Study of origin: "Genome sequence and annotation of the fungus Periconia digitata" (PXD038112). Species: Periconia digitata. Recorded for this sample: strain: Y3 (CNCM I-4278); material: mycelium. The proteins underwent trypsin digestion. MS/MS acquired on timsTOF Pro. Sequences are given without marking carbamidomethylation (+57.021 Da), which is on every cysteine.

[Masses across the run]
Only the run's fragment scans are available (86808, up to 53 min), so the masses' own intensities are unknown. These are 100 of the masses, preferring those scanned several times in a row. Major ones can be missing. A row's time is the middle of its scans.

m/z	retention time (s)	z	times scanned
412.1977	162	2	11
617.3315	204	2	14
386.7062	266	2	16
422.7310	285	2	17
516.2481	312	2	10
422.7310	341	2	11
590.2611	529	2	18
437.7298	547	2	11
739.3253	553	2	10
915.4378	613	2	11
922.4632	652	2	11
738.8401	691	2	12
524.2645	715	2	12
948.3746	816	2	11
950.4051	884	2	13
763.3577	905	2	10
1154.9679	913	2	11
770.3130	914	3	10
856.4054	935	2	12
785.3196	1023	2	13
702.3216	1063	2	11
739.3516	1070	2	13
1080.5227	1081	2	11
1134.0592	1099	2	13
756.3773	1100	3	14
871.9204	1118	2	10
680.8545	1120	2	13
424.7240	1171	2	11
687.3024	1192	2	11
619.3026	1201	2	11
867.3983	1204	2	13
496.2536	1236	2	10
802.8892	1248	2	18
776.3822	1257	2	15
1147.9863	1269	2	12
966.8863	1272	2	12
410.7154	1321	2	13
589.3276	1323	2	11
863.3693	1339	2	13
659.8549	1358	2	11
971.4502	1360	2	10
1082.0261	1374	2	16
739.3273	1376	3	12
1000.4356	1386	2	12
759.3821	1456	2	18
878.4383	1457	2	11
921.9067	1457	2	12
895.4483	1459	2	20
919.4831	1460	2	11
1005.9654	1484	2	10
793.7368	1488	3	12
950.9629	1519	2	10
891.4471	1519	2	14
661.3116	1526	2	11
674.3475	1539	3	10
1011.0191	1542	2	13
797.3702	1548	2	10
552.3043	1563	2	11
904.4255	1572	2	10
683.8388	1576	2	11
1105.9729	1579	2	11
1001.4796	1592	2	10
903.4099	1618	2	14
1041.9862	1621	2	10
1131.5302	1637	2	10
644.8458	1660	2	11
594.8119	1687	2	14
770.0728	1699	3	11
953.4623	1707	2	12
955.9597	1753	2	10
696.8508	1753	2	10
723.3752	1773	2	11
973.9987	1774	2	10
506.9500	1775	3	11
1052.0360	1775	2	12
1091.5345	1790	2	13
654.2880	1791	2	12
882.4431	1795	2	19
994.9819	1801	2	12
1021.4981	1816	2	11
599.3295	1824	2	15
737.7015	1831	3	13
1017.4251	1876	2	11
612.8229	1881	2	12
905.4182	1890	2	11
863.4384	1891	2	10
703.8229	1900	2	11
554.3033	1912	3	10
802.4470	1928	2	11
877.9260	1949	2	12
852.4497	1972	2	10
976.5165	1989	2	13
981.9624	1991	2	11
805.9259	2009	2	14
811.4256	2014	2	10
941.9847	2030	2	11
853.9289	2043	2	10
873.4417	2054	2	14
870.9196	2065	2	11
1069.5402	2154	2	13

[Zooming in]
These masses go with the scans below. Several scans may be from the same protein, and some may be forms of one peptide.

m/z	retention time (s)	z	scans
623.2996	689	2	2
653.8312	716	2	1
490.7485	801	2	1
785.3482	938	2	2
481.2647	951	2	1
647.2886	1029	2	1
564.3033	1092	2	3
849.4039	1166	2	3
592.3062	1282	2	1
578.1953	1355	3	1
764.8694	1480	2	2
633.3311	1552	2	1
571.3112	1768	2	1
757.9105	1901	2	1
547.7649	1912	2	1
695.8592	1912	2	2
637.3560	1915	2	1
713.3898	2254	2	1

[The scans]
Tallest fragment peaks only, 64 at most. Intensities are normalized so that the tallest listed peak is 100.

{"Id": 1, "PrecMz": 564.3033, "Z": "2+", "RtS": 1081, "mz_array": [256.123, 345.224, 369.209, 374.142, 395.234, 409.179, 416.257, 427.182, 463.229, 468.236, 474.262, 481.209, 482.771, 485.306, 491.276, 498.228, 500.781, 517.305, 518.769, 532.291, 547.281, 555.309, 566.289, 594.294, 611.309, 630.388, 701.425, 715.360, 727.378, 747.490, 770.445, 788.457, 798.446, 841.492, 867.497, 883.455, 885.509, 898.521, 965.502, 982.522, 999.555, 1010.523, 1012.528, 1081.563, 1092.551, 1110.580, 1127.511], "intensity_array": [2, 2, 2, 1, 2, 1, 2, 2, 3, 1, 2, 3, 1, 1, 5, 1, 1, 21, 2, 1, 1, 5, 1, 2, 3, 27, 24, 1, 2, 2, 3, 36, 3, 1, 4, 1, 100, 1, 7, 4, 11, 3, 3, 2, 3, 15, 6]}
Leading candidate: GANPSALTAAVR [0.99]
Protein: Thioredoxin domain-containing protein (PDIGIT_LOCUS15372, A0A9W4UWU3)
Marked peaks: 345.224 is y3+ | 369.209 is int(PSAL) | 409.179 is b5-H2O+ | 416.257 is y4+ | 491.276 is y10-H2O++ | 498.228 is b6+ | 517.305 is y5+ | 555.309 is prec-H2O++ | 611.309 is b7+ | 630.388 is y6+ | 701.425 is y7+ | 770.445 is y8-H2O+ | 788.457 is y8+ | 867.497 is y9-H2O+ | 885.509 is y9+ | 982.522 is y10-NH3+ | 999.555 is y10+

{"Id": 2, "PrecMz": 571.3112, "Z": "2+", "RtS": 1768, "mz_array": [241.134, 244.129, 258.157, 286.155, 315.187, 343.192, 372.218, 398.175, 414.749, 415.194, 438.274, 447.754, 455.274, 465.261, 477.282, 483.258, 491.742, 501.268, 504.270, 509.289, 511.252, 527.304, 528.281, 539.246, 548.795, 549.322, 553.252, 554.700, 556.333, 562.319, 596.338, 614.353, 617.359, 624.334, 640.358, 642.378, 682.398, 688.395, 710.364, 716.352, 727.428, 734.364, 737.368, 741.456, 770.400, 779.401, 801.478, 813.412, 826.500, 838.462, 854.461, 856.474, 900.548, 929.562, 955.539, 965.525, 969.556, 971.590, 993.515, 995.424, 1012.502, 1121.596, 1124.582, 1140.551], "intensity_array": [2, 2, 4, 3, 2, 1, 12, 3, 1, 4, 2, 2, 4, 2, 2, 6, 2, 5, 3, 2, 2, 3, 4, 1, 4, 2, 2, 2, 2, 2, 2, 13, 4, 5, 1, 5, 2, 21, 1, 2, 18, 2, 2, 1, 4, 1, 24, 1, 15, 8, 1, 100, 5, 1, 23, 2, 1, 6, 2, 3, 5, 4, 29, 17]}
Leading candidate: WVEILEPQK [0.99]
Protein: allantoicase (PDIGIT_LOCUS8149, A0A9W4UI12)
Marked peaks: 258.157 is a2+ | 286.155 is b2+ | 372.218 is y3+ | 415.194 is b3+ | 483.258 is y4-H2O+ | 501.268 is y4+ | 528.281 is b4+ | 562.319 is prec-H2O++ | 596.338 is y5-H2O+ | 614.353 is y5+ | 727.428 is y6+ | 770.400 is b6+ | 838.462 is y7-H2O+ | 856.474 is y7+ | 955.539 is y8+

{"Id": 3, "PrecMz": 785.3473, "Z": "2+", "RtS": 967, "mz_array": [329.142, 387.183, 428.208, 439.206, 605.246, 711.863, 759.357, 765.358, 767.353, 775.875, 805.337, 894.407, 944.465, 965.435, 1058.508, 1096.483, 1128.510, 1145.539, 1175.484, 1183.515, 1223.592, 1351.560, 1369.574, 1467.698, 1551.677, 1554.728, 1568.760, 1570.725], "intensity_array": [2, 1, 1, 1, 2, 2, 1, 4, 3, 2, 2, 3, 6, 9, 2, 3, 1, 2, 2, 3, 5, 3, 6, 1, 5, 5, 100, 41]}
Leading candidate: SLGESMAESEATTEK [0.90]
Protein: C2H2-type domain-containing protein (PDIGIT_LOCUS3385, A0A9W4U6M6)
Marked peaks: 387.183 is b4+ | 765.358 is y7+ | 805.337 is b8+ | 894.407 is y8+ | 965.435 is y9+ | 1096.483 is y10+ | 1175.484 is b12-H2O+ | 1183.515 is y11+ | 1351.560 is y13-H2O+ | 1369.574 is y13+

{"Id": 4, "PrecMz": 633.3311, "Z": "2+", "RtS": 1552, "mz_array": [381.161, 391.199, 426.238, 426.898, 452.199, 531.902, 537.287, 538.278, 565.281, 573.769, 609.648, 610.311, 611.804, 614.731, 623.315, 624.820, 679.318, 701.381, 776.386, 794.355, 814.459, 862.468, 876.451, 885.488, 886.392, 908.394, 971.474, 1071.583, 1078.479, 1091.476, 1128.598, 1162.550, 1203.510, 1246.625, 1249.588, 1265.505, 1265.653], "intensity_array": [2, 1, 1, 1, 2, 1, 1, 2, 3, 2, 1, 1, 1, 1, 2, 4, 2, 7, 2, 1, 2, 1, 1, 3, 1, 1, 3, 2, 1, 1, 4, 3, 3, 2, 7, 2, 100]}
Leading candidate: HGWALPNITEK [0.99]
Protein: allantoicase (PDIGIT_LOCUS8149, A0A9W4UI12)
Marked peaks: 381.161 is b3+ | 452.199 is b4+ | 537.287 is a5+ | 565.281 is b5+ | 624.820 is prec-NH3++ | 701.381 is y6+ | 776.386 is b7+ | 814.459 is y7+ | 885.488 is y8+ | 1071.583 is y9+ | 1128.598 is y10+ | 1265.653 is prec+

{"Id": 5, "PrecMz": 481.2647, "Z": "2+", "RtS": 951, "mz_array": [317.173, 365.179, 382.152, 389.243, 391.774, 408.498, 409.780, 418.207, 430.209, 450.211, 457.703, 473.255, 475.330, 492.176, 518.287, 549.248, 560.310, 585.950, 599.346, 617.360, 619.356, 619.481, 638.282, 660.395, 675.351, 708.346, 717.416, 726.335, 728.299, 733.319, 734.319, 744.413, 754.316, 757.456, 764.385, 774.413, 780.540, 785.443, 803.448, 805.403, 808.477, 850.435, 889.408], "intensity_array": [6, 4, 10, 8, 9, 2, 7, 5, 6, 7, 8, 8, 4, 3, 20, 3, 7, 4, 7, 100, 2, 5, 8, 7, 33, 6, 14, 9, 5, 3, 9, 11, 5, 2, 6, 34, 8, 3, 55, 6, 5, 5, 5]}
Leading candidate: GTSVVETLR [0.65]
Protein: Thioredoxin domain-containing protein (PDIGIT_LOCUS15372, A0A9W4UWU3), if the peptide is right
Marked peaks: 389.243 is y3+ | 518.287 is y4+ | 599.346 is y5-H2O+ | 617.360 is y5+ | 785.443 is y7-H2O+ | 803.448 is y7+

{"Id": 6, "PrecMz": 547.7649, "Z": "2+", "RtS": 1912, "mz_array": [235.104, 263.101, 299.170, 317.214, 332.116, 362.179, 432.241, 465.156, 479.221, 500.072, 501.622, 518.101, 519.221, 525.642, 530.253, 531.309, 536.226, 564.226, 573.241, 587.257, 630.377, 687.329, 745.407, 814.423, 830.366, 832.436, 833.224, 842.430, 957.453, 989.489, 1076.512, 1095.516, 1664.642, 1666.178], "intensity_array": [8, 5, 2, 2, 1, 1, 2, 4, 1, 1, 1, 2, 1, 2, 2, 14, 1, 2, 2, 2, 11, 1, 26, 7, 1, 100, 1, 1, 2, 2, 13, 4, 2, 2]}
Leading candidate: DFSDVVDGIK [0.99]
Protein: C2H2-type domain-containing protein (PDIGIT_LOCUS3385, A0A9W4U6M6)
Marked peaks: 235.104 is a2+ | 263.101 is b2+ | 317.214 is y3+ | 432.241 is y4+ | 465.156 is b4+ | 531.309 is y5+ | 564.226 is b5+ | 630.377 is y6+ | 745.407 is y7+ | 814.423 is y8-H2O+ | 832.436 is y8+

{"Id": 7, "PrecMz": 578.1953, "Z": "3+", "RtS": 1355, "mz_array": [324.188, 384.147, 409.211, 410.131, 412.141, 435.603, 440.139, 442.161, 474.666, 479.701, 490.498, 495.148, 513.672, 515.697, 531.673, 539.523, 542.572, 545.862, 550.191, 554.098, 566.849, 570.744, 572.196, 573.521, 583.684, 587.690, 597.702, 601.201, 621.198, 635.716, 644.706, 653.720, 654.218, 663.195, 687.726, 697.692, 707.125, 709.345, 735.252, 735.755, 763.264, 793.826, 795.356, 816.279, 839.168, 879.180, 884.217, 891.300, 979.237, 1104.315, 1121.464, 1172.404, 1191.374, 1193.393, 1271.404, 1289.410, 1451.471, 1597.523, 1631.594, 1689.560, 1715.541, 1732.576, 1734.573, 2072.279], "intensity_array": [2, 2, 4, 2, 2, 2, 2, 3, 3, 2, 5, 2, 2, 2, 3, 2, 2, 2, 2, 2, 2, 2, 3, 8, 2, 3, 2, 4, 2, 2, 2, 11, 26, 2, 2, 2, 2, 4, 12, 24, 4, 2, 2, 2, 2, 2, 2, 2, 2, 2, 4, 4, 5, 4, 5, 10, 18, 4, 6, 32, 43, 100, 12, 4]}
Leading candidate: unassigned

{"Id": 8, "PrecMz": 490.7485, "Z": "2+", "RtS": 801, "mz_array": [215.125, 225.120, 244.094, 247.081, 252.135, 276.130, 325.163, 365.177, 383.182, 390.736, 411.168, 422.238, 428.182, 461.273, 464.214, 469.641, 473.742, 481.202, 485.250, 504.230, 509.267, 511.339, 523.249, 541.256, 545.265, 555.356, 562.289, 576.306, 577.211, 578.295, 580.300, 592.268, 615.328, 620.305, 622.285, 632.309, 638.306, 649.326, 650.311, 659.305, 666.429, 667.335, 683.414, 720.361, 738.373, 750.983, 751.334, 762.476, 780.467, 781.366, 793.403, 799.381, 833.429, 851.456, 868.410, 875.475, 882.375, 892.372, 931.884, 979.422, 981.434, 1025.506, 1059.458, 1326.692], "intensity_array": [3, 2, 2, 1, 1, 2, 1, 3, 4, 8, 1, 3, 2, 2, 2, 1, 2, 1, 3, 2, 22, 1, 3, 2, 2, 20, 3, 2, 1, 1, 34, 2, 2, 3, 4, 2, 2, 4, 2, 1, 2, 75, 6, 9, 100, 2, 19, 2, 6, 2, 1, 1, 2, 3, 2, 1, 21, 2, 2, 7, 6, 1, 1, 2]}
Leading candidate: ELASASFQK [0.99]
Protein: allantoicase (PDIGIT_LOCUS8149, A0A9W4UI12)
Marked peaks: 225.120 is b2-H2O+ | 276.130 is int(FQ) | 325.163 is y6-H2O++ | 422.238 is y3+ | 509.267 is y4+ | 541.256 is b6-H2O+ | 562.289 is y5-H2O+ | 580.300 is y5+ | 649.326 is y6-H2O+ | 650.311 is y6-NH3+ | 667.335 is y6+ | 720.361 is y7-H2O+ | 738.373 is y7+ | 851.456 is y8+

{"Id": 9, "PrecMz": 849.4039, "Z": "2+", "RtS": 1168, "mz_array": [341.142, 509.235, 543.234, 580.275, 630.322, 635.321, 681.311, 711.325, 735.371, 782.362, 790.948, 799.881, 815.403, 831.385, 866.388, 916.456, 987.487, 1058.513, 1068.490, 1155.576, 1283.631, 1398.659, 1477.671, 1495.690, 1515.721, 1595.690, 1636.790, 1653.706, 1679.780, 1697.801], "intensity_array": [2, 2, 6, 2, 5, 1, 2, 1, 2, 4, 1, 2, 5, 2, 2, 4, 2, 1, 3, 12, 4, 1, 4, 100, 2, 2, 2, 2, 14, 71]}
Leading candidate: unidentified

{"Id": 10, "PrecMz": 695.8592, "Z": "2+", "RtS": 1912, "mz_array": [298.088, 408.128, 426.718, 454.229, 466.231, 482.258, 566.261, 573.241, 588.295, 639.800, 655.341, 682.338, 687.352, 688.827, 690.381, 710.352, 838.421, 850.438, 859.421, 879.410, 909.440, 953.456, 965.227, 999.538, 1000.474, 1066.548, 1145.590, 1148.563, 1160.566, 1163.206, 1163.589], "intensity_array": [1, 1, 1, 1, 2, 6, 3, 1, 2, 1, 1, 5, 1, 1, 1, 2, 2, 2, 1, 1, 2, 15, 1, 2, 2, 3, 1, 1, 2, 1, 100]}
Leading candidate: NIPIDQIDSTFK [0.90]
Protein: allantoicase (PDIGIT_LOCUS8149, A0A9W4UI12)
Marked peaks: 454.229 is int(PIDQ) | 482.258 is y4+ | 682.338 is int(PIDQID) | 687.352 is prec-NH3++ | 838.421 is y7+ | 953.456 is y8+ | 1066.548 is y9+ | 1145.590 is y10-H2O+ | 1163.589 is y10+

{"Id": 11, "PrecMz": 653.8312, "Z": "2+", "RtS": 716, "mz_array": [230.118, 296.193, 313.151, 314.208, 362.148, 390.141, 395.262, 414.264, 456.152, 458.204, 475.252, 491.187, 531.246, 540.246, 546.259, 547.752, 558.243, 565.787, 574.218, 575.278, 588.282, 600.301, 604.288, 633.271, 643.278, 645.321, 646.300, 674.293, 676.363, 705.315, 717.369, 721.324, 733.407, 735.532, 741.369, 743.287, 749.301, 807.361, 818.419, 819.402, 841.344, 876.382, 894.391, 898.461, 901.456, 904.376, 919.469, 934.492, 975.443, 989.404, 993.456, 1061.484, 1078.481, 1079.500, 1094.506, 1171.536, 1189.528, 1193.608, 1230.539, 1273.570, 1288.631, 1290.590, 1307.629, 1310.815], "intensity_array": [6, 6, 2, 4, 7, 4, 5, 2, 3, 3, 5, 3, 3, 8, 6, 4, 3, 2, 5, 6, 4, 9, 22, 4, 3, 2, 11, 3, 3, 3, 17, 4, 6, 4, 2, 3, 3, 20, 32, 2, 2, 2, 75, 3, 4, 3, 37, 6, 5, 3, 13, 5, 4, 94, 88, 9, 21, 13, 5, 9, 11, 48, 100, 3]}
Leading candidate: IVTVSSSSHFDK [0.99]
Protein: Thioredoxin domain-containing protein (PDIGIT_LOCUS15372, A0A9W4UWU3)
Marked peaks: 296.193 is b3-H2O+ | 314.208 is b3+ | 395.262 is b4-H2O+ | 546.259 is y4+ | 547.752 is y10++ | 588.282 is y11-H2O++ | 645.321 is prec-NH3++ | 807.361 is y7+ | 876.382 is y8-H2O+ | 894.391 is y8+ | 898.461 is b9+ | 975.443 is y9-H2O+ | 993.456 is y9+ | 1094.506 is y10+
Probably mixed in: TQCTTLEDNVK, charge 2, m/z 654.80; its peaks: 390.141 is b3+ | 475.252 is y4+ | 491.187 is b4+ | 604.288 is y5+ | 818.419 is y7+ | 919.469 is y8+ | 1079.500 is y9+

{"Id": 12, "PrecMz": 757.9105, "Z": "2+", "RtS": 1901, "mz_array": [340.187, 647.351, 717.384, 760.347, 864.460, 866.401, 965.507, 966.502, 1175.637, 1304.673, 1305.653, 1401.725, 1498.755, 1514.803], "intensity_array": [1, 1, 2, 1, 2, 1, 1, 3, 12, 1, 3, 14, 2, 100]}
Leading candidate: IPEPLTFANTGNLK [0.90]
Protein: STAS domain-containing protein (PDIGIT_LOCUS7186, A0A9W4XV73)
Marked peaks: 340.187 is b3+ | 717.384 is y7+ | 864.460 is y8+ | 965.507 is y9+ | 966.502 is b9-NH3+ | 1175.637 is y11+ | 1304.673 is y12+ | 1401.725 is y13+

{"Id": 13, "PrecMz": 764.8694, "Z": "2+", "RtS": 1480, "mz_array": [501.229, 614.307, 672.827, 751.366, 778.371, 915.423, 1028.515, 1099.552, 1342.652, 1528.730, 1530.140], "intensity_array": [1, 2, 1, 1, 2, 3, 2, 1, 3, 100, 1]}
Leading candidate: SVDQALHMTELER [0.90]
Protein: STAS domain-containing protein (PDIGIT_LOCUS7186, A0A9W4XV73)
Marked peaks: 501.229 is b5+ | 614.307 is b6+ | 751.366 is b7+ | 778.371 is y6+ | 915.423 is y7+ | 1028.515 is y8+ | 1099.552 is y9+ | 1342.652 is y11+ | 1528.730 is prec+

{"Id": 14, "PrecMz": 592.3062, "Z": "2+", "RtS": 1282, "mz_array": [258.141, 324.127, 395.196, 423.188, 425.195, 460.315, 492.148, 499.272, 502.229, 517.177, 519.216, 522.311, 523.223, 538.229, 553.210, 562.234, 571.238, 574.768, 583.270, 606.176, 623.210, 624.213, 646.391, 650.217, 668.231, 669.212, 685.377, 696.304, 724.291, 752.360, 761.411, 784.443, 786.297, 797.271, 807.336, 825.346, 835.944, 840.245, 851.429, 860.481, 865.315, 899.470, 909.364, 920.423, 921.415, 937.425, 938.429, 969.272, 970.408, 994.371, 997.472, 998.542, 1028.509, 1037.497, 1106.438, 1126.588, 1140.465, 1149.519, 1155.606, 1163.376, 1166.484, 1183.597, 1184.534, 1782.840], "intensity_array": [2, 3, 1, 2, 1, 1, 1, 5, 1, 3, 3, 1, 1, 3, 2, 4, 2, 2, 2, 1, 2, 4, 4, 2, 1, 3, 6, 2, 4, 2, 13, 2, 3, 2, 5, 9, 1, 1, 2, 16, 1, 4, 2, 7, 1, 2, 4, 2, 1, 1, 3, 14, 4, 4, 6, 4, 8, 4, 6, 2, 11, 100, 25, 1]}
Leading candidate: GEHVDWTIVK [0.99]
Protein: allantoicase (PDIGIT_LOCUS8149, A0A9W4UI12)
Marked peaks: 324.127 is b3+ | 423.188 is b4+ | 460.315 is y4+ | 499.272 is y8++ | 502.229 is int(VDWT) | 538.229 is b5+ | 646.391 is y5+ | 696.304 is a6+ | 724.291 is b6+ | 761.411 is y6+ | 807.336 is b7-H2O+ | 825.346 is b7+ | 860.481 is y7+ | 920.423 is b8-H2O+ | 938.429 is b8+ | 1037.497 is b9+ | 1126.588 is y9+ | 1183.597 is prec+

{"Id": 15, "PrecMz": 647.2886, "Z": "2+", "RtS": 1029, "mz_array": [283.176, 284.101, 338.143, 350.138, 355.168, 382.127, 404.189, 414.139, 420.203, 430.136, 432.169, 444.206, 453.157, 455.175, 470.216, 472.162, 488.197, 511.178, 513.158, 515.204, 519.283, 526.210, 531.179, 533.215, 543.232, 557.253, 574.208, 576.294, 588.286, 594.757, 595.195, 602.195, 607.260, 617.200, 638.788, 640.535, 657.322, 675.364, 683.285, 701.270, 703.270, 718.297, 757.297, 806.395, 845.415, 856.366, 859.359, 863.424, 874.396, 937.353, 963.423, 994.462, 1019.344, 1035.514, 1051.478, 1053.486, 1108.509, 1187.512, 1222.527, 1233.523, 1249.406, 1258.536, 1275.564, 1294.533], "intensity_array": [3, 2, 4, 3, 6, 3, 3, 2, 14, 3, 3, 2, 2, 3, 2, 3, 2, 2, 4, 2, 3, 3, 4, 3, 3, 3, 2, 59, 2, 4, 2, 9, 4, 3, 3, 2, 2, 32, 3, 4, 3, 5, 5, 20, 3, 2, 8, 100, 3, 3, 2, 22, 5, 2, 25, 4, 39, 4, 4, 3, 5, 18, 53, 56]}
Leading candidate: ANGGMGMVGVSDAK [0.99]
Protein: C2H2-type domain-containing protein (PDIGIT_LOCUS3385, A0A9W4U6M6)
Marked peaks: 414.139 is b5-NH3+ | 420.203 is y4+ | 488.197 is b6+ | 519.283 is y5+ | 576.294 is y6+ | 602.195 is b7-NH3+ | 638.788 is prec-NH3++ | 675.364 is y7+ | 701.270 is b8-NH3+ | 718.297 is b8+ | 757.297 is b9-H2O+ | 806.395 is y8+ | 845.415 is y9-H2O+ | 856.366 is b10-H2O+ | 863.424 is y9+ | 874.396 is b10+ | 994.462 is y10+ | 1051.478 is y11+ | 1108.509 is y12+ | 1222.527 is y13+

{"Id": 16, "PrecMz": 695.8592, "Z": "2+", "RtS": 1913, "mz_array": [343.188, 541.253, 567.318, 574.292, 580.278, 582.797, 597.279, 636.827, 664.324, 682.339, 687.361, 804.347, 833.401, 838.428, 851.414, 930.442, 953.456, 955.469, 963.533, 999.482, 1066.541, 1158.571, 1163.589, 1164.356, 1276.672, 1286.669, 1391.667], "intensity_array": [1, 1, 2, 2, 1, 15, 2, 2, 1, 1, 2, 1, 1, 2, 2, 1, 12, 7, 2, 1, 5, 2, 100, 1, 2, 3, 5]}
The same precursor as scan 10 and at about the same time. The peaks in common include scan 10's y7+, y8+, y9+ and y10+.
Leading candidate: NIPIDQIDSTFK [0.99]
Protein: allantoicase (PDIGIT_LOCUS8149, A0A9W4UI12)
Marked peaks: 597.279 is y5+ | 664.324 is b6-NH3+ | 682.339 is int(PIDQID) | 838.428 is y7+ | 953.456 is y8+ | 1066.541 is y9+ | 1163.589 is y10+ | 1276.672 is y11+

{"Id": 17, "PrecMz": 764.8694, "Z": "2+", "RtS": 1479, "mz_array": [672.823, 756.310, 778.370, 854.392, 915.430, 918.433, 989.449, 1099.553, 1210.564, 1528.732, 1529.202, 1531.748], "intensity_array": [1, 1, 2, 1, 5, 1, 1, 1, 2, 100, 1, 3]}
The same precursor as scan 13 and at about the same time. Recurring here: scan 13's y6+, y7+ and y9+.
Leading candidate: SVDQALHMTELER [0.90]
Protein: STAS domain-containing protein (PDIGIT_LOCUS7186, A0A9W4XV73)
Marked peaks: 778.370 is y6+ | 915.430 is y7+ | 1099.553 is y9+

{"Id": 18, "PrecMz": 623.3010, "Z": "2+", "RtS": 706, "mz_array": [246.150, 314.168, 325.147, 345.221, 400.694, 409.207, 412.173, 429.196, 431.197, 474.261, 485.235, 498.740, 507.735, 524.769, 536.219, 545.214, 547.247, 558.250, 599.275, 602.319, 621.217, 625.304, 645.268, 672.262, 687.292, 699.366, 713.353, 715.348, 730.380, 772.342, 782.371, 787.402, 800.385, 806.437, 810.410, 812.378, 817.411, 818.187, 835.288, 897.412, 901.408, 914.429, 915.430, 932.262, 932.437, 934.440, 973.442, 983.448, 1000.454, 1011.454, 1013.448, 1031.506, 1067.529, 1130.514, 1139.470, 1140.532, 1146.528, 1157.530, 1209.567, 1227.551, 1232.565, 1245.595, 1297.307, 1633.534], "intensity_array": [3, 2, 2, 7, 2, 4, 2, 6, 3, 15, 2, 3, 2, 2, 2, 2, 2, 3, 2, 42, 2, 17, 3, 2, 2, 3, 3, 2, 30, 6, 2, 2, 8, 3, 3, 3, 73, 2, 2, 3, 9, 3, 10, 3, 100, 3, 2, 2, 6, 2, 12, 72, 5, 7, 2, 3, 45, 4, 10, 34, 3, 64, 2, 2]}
Leading candidate: VDVDSQQEVAR [0.99]
Protein: Thioredoxin domain-containing protein (PDIGIT_LOCUS15372, A0A9W4UWU3)
Marked peaks: 246.150 is y2+ | 314.168 is b3+ | 345.221 is y3+ | 400.694 is y7-NH3++ | 409.207 is y7++ | 429.196 is b4+ | 474.261 is y4+ | 485.235 is int(QQEV) | 507.735 is y9-NH3++ | 602.319 is y5+ | 713.353 is y6-NH3+ | 730.380 is y6+ | 772.342 is b7+ | 800.385 is y7-NH3+ | 817.411 is y7+ | 914.429 is y8-H2O+ | 932.437 is y8+ | 1000.454 is b9+ | 1031.506 is y9+ | 1146.528 is y10+ | 1245.595 is prec+

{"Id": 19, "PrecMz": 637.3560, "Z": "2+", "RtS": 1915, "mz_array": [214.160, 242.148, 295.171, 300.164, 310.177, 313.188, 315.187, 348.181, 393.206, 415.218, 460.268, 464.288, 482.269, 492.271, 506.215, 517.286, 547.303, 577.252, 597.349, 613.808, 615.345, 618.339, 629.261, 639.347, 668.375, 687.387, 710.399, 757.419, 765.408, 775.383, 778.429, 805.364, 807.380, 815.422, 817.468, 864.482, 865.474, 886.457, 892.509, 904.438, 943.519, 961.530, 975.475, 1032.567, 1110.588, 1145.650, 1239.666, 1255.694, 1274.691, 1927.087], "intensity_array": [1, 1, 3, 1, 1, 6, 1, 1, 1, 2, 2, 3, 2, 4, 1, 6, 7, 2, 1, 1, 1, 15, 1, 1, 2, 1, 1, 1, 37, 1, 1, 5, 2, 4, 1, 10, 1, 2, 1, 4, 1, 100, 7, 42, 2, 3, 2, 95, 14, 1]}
Leading candidate: QIAPVFASLAEK [0.99]
Protein: Thioredoxin domain-containing protein (PDIGIT_LOCUS15372, A0A9W4UWU3)
Marked peaks: 242.148 is b2+ | 295.171 is b3-H2O+ | 313.188 is b3+ | 393.206 is b4-NH3+ | 460.268 is y4+ | 492.271 is b5-NH3+ | 547.303 is y5+ | 615.345 is int(PVFASL) | 618.339 is y6+ | 639.347 is b6-NH3+ | 765.408 is y7+ | 864.482 is y8+ | 943.519 is y9-H2O+ | 961.530 is y9+ | 1032.567 is y10+ | 1110.588 is b11-NH3+ | 1145.650 is y11+

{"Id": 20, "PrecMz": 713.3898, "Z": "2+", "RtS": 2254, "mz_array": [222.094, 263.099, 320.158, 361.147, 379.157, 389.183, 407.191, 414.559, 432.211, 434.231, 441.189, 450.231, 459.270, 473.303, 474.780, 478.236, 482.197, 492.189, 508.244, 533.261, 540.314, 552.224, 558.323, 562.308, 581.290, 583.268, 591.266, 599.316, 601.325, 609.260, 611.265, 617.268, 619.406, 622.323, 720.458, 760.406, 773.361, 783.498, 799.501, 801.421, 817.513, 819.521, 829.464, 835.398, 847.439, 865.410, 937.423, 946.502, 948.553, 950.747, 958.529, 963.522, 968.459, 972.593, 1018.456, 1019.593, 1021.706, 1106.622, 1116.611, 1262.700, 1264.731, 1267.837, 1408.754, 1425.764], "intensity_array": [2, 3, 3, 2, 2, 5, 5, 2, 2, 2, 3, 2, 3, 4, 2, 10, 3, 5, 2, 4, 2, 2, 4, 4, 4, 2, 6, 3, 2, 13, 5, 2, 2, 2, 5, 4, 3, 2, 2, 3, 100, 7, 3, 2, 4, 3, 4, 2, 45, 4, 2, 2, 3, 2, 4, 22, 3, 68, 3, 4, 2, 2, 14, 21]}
Leading candidate: YGVSAMPTFLVIK [0.99]
Protein: Thioredoxin domain-containing protein (PDIGIT_LOCUS15372, A0A9W4UWU3)
Marked peaks: 320.158 is b3+ | 389.183 is b4-H2O+ | 407.191 is b4+ | 450.231 is a5+ | 474.780 is y8++ | 478.236 is b5+ | 558.323 is int(PTFLV) | 591.266 is b6-H2O+ | 609.260 is b6+ | 619.406 is y5+ | 720.458 is y6+ | 799.501 is y7-H2O+ | 817.513 is y7+ | 948.553 is y8+ | 1019.593 is y9+ | 1106.622 is y10+ | 1262.700 is y12+ | 1425.764 is prec+

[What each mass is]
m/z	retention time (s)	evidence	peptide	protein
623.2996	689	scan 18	VDVDSQQEVAR	Thioredoxin domain-containing protein (A0A9W4UWU3)
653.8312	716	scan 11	IVTVSSSSHFDK	Thioredoxin domain-containing protein (A0A9W4UWU3)
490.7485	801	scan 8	ELASASFQK	allantoicase (A0A9W4UI12)
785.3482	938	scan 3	SLGESMAESEATTEK	C2H2-type domain-containing protein (A0A9W4U6M6)
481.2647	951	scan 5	GTSVVETLR (uncertain)	Thioredoxin domain-containing protein (A0A9W4UWU3), if the peptide is right
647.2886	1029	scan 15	ANGGMGMVGVSDAK	C2H2-type domain-containing protein (A0A9W4U6M6)
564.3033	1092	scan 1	GANPSALTAAVR	Thioredoxin domain-containing protein (A0A9W4UWU3)
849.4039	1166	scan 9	unassigned	-
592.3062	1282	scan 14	GEHVDWTIVK	allantoicase (A0A9W4UI12)
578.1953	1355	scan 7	unassigned	-
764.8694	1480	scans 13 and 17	SVDQALHMTELER	STAS domain-containing protein (A0A9W4XV73)
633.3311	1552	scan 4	HGWALPNITEK	allantoicase (A0A9W4UI12)
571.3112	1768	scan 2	WVEILEPQK	allantoicase (A0A9W4UI12)
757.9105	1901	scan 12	IPEPLTFANTGNLK	STAS domain-containing protein (A0A9W4XV73)
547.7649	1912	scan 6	DFSDVVDGIK	C2H2-type domain-containing protein (A0A9W4U6M6)
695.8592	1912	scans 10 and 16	NIPIDQIDSTFK	allantoicase (A0A9W4UI12)
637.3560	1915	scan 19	QIAPVFASLAEK	Thioredoxin domain-containing protein (A0A9W4UWU3)
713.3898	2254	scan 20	YGVSAMPTFLVIK	Thioredoxin domain-containing protein (A0A9W4UWU3)

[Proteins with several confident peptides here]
- Scans 1, 11, 18, 19 and 20: 5 peptides of Thioredoxin domain-containing protein (PDIGIT_LOCUS15372, A0A9W4UWU3). These scans cover residues 5-16, 38-49, 61-71, 73-85 and 95-106 of its 193 residues. Scan 5 may belong here too.
- Scans 2, 4, 8, 10, 14 and 16: 5 peptides of allantoicase (PDIGIT_LOCUS8149, A0A9W4UI12). These scans cover residues 8-19, 128-136, 152-162, 243-252 and 295-303 of its 347 residues.
- Scans 3, 6 and 15: 3 peptides of C2H2-type domain-containing protein (PDIGIT_LOCUS3385, A0A9W4U6M6). These scans cover residues 130-154 and 484-497 of its 539 residues.
- Scans 12, 13 and 17: 2 peptides of STAS domain-containing protein (PDIGIT_LOCUS7186, A0A9W4XV73). These scans cover residues 695-708 and 804-816 of its 842 residues.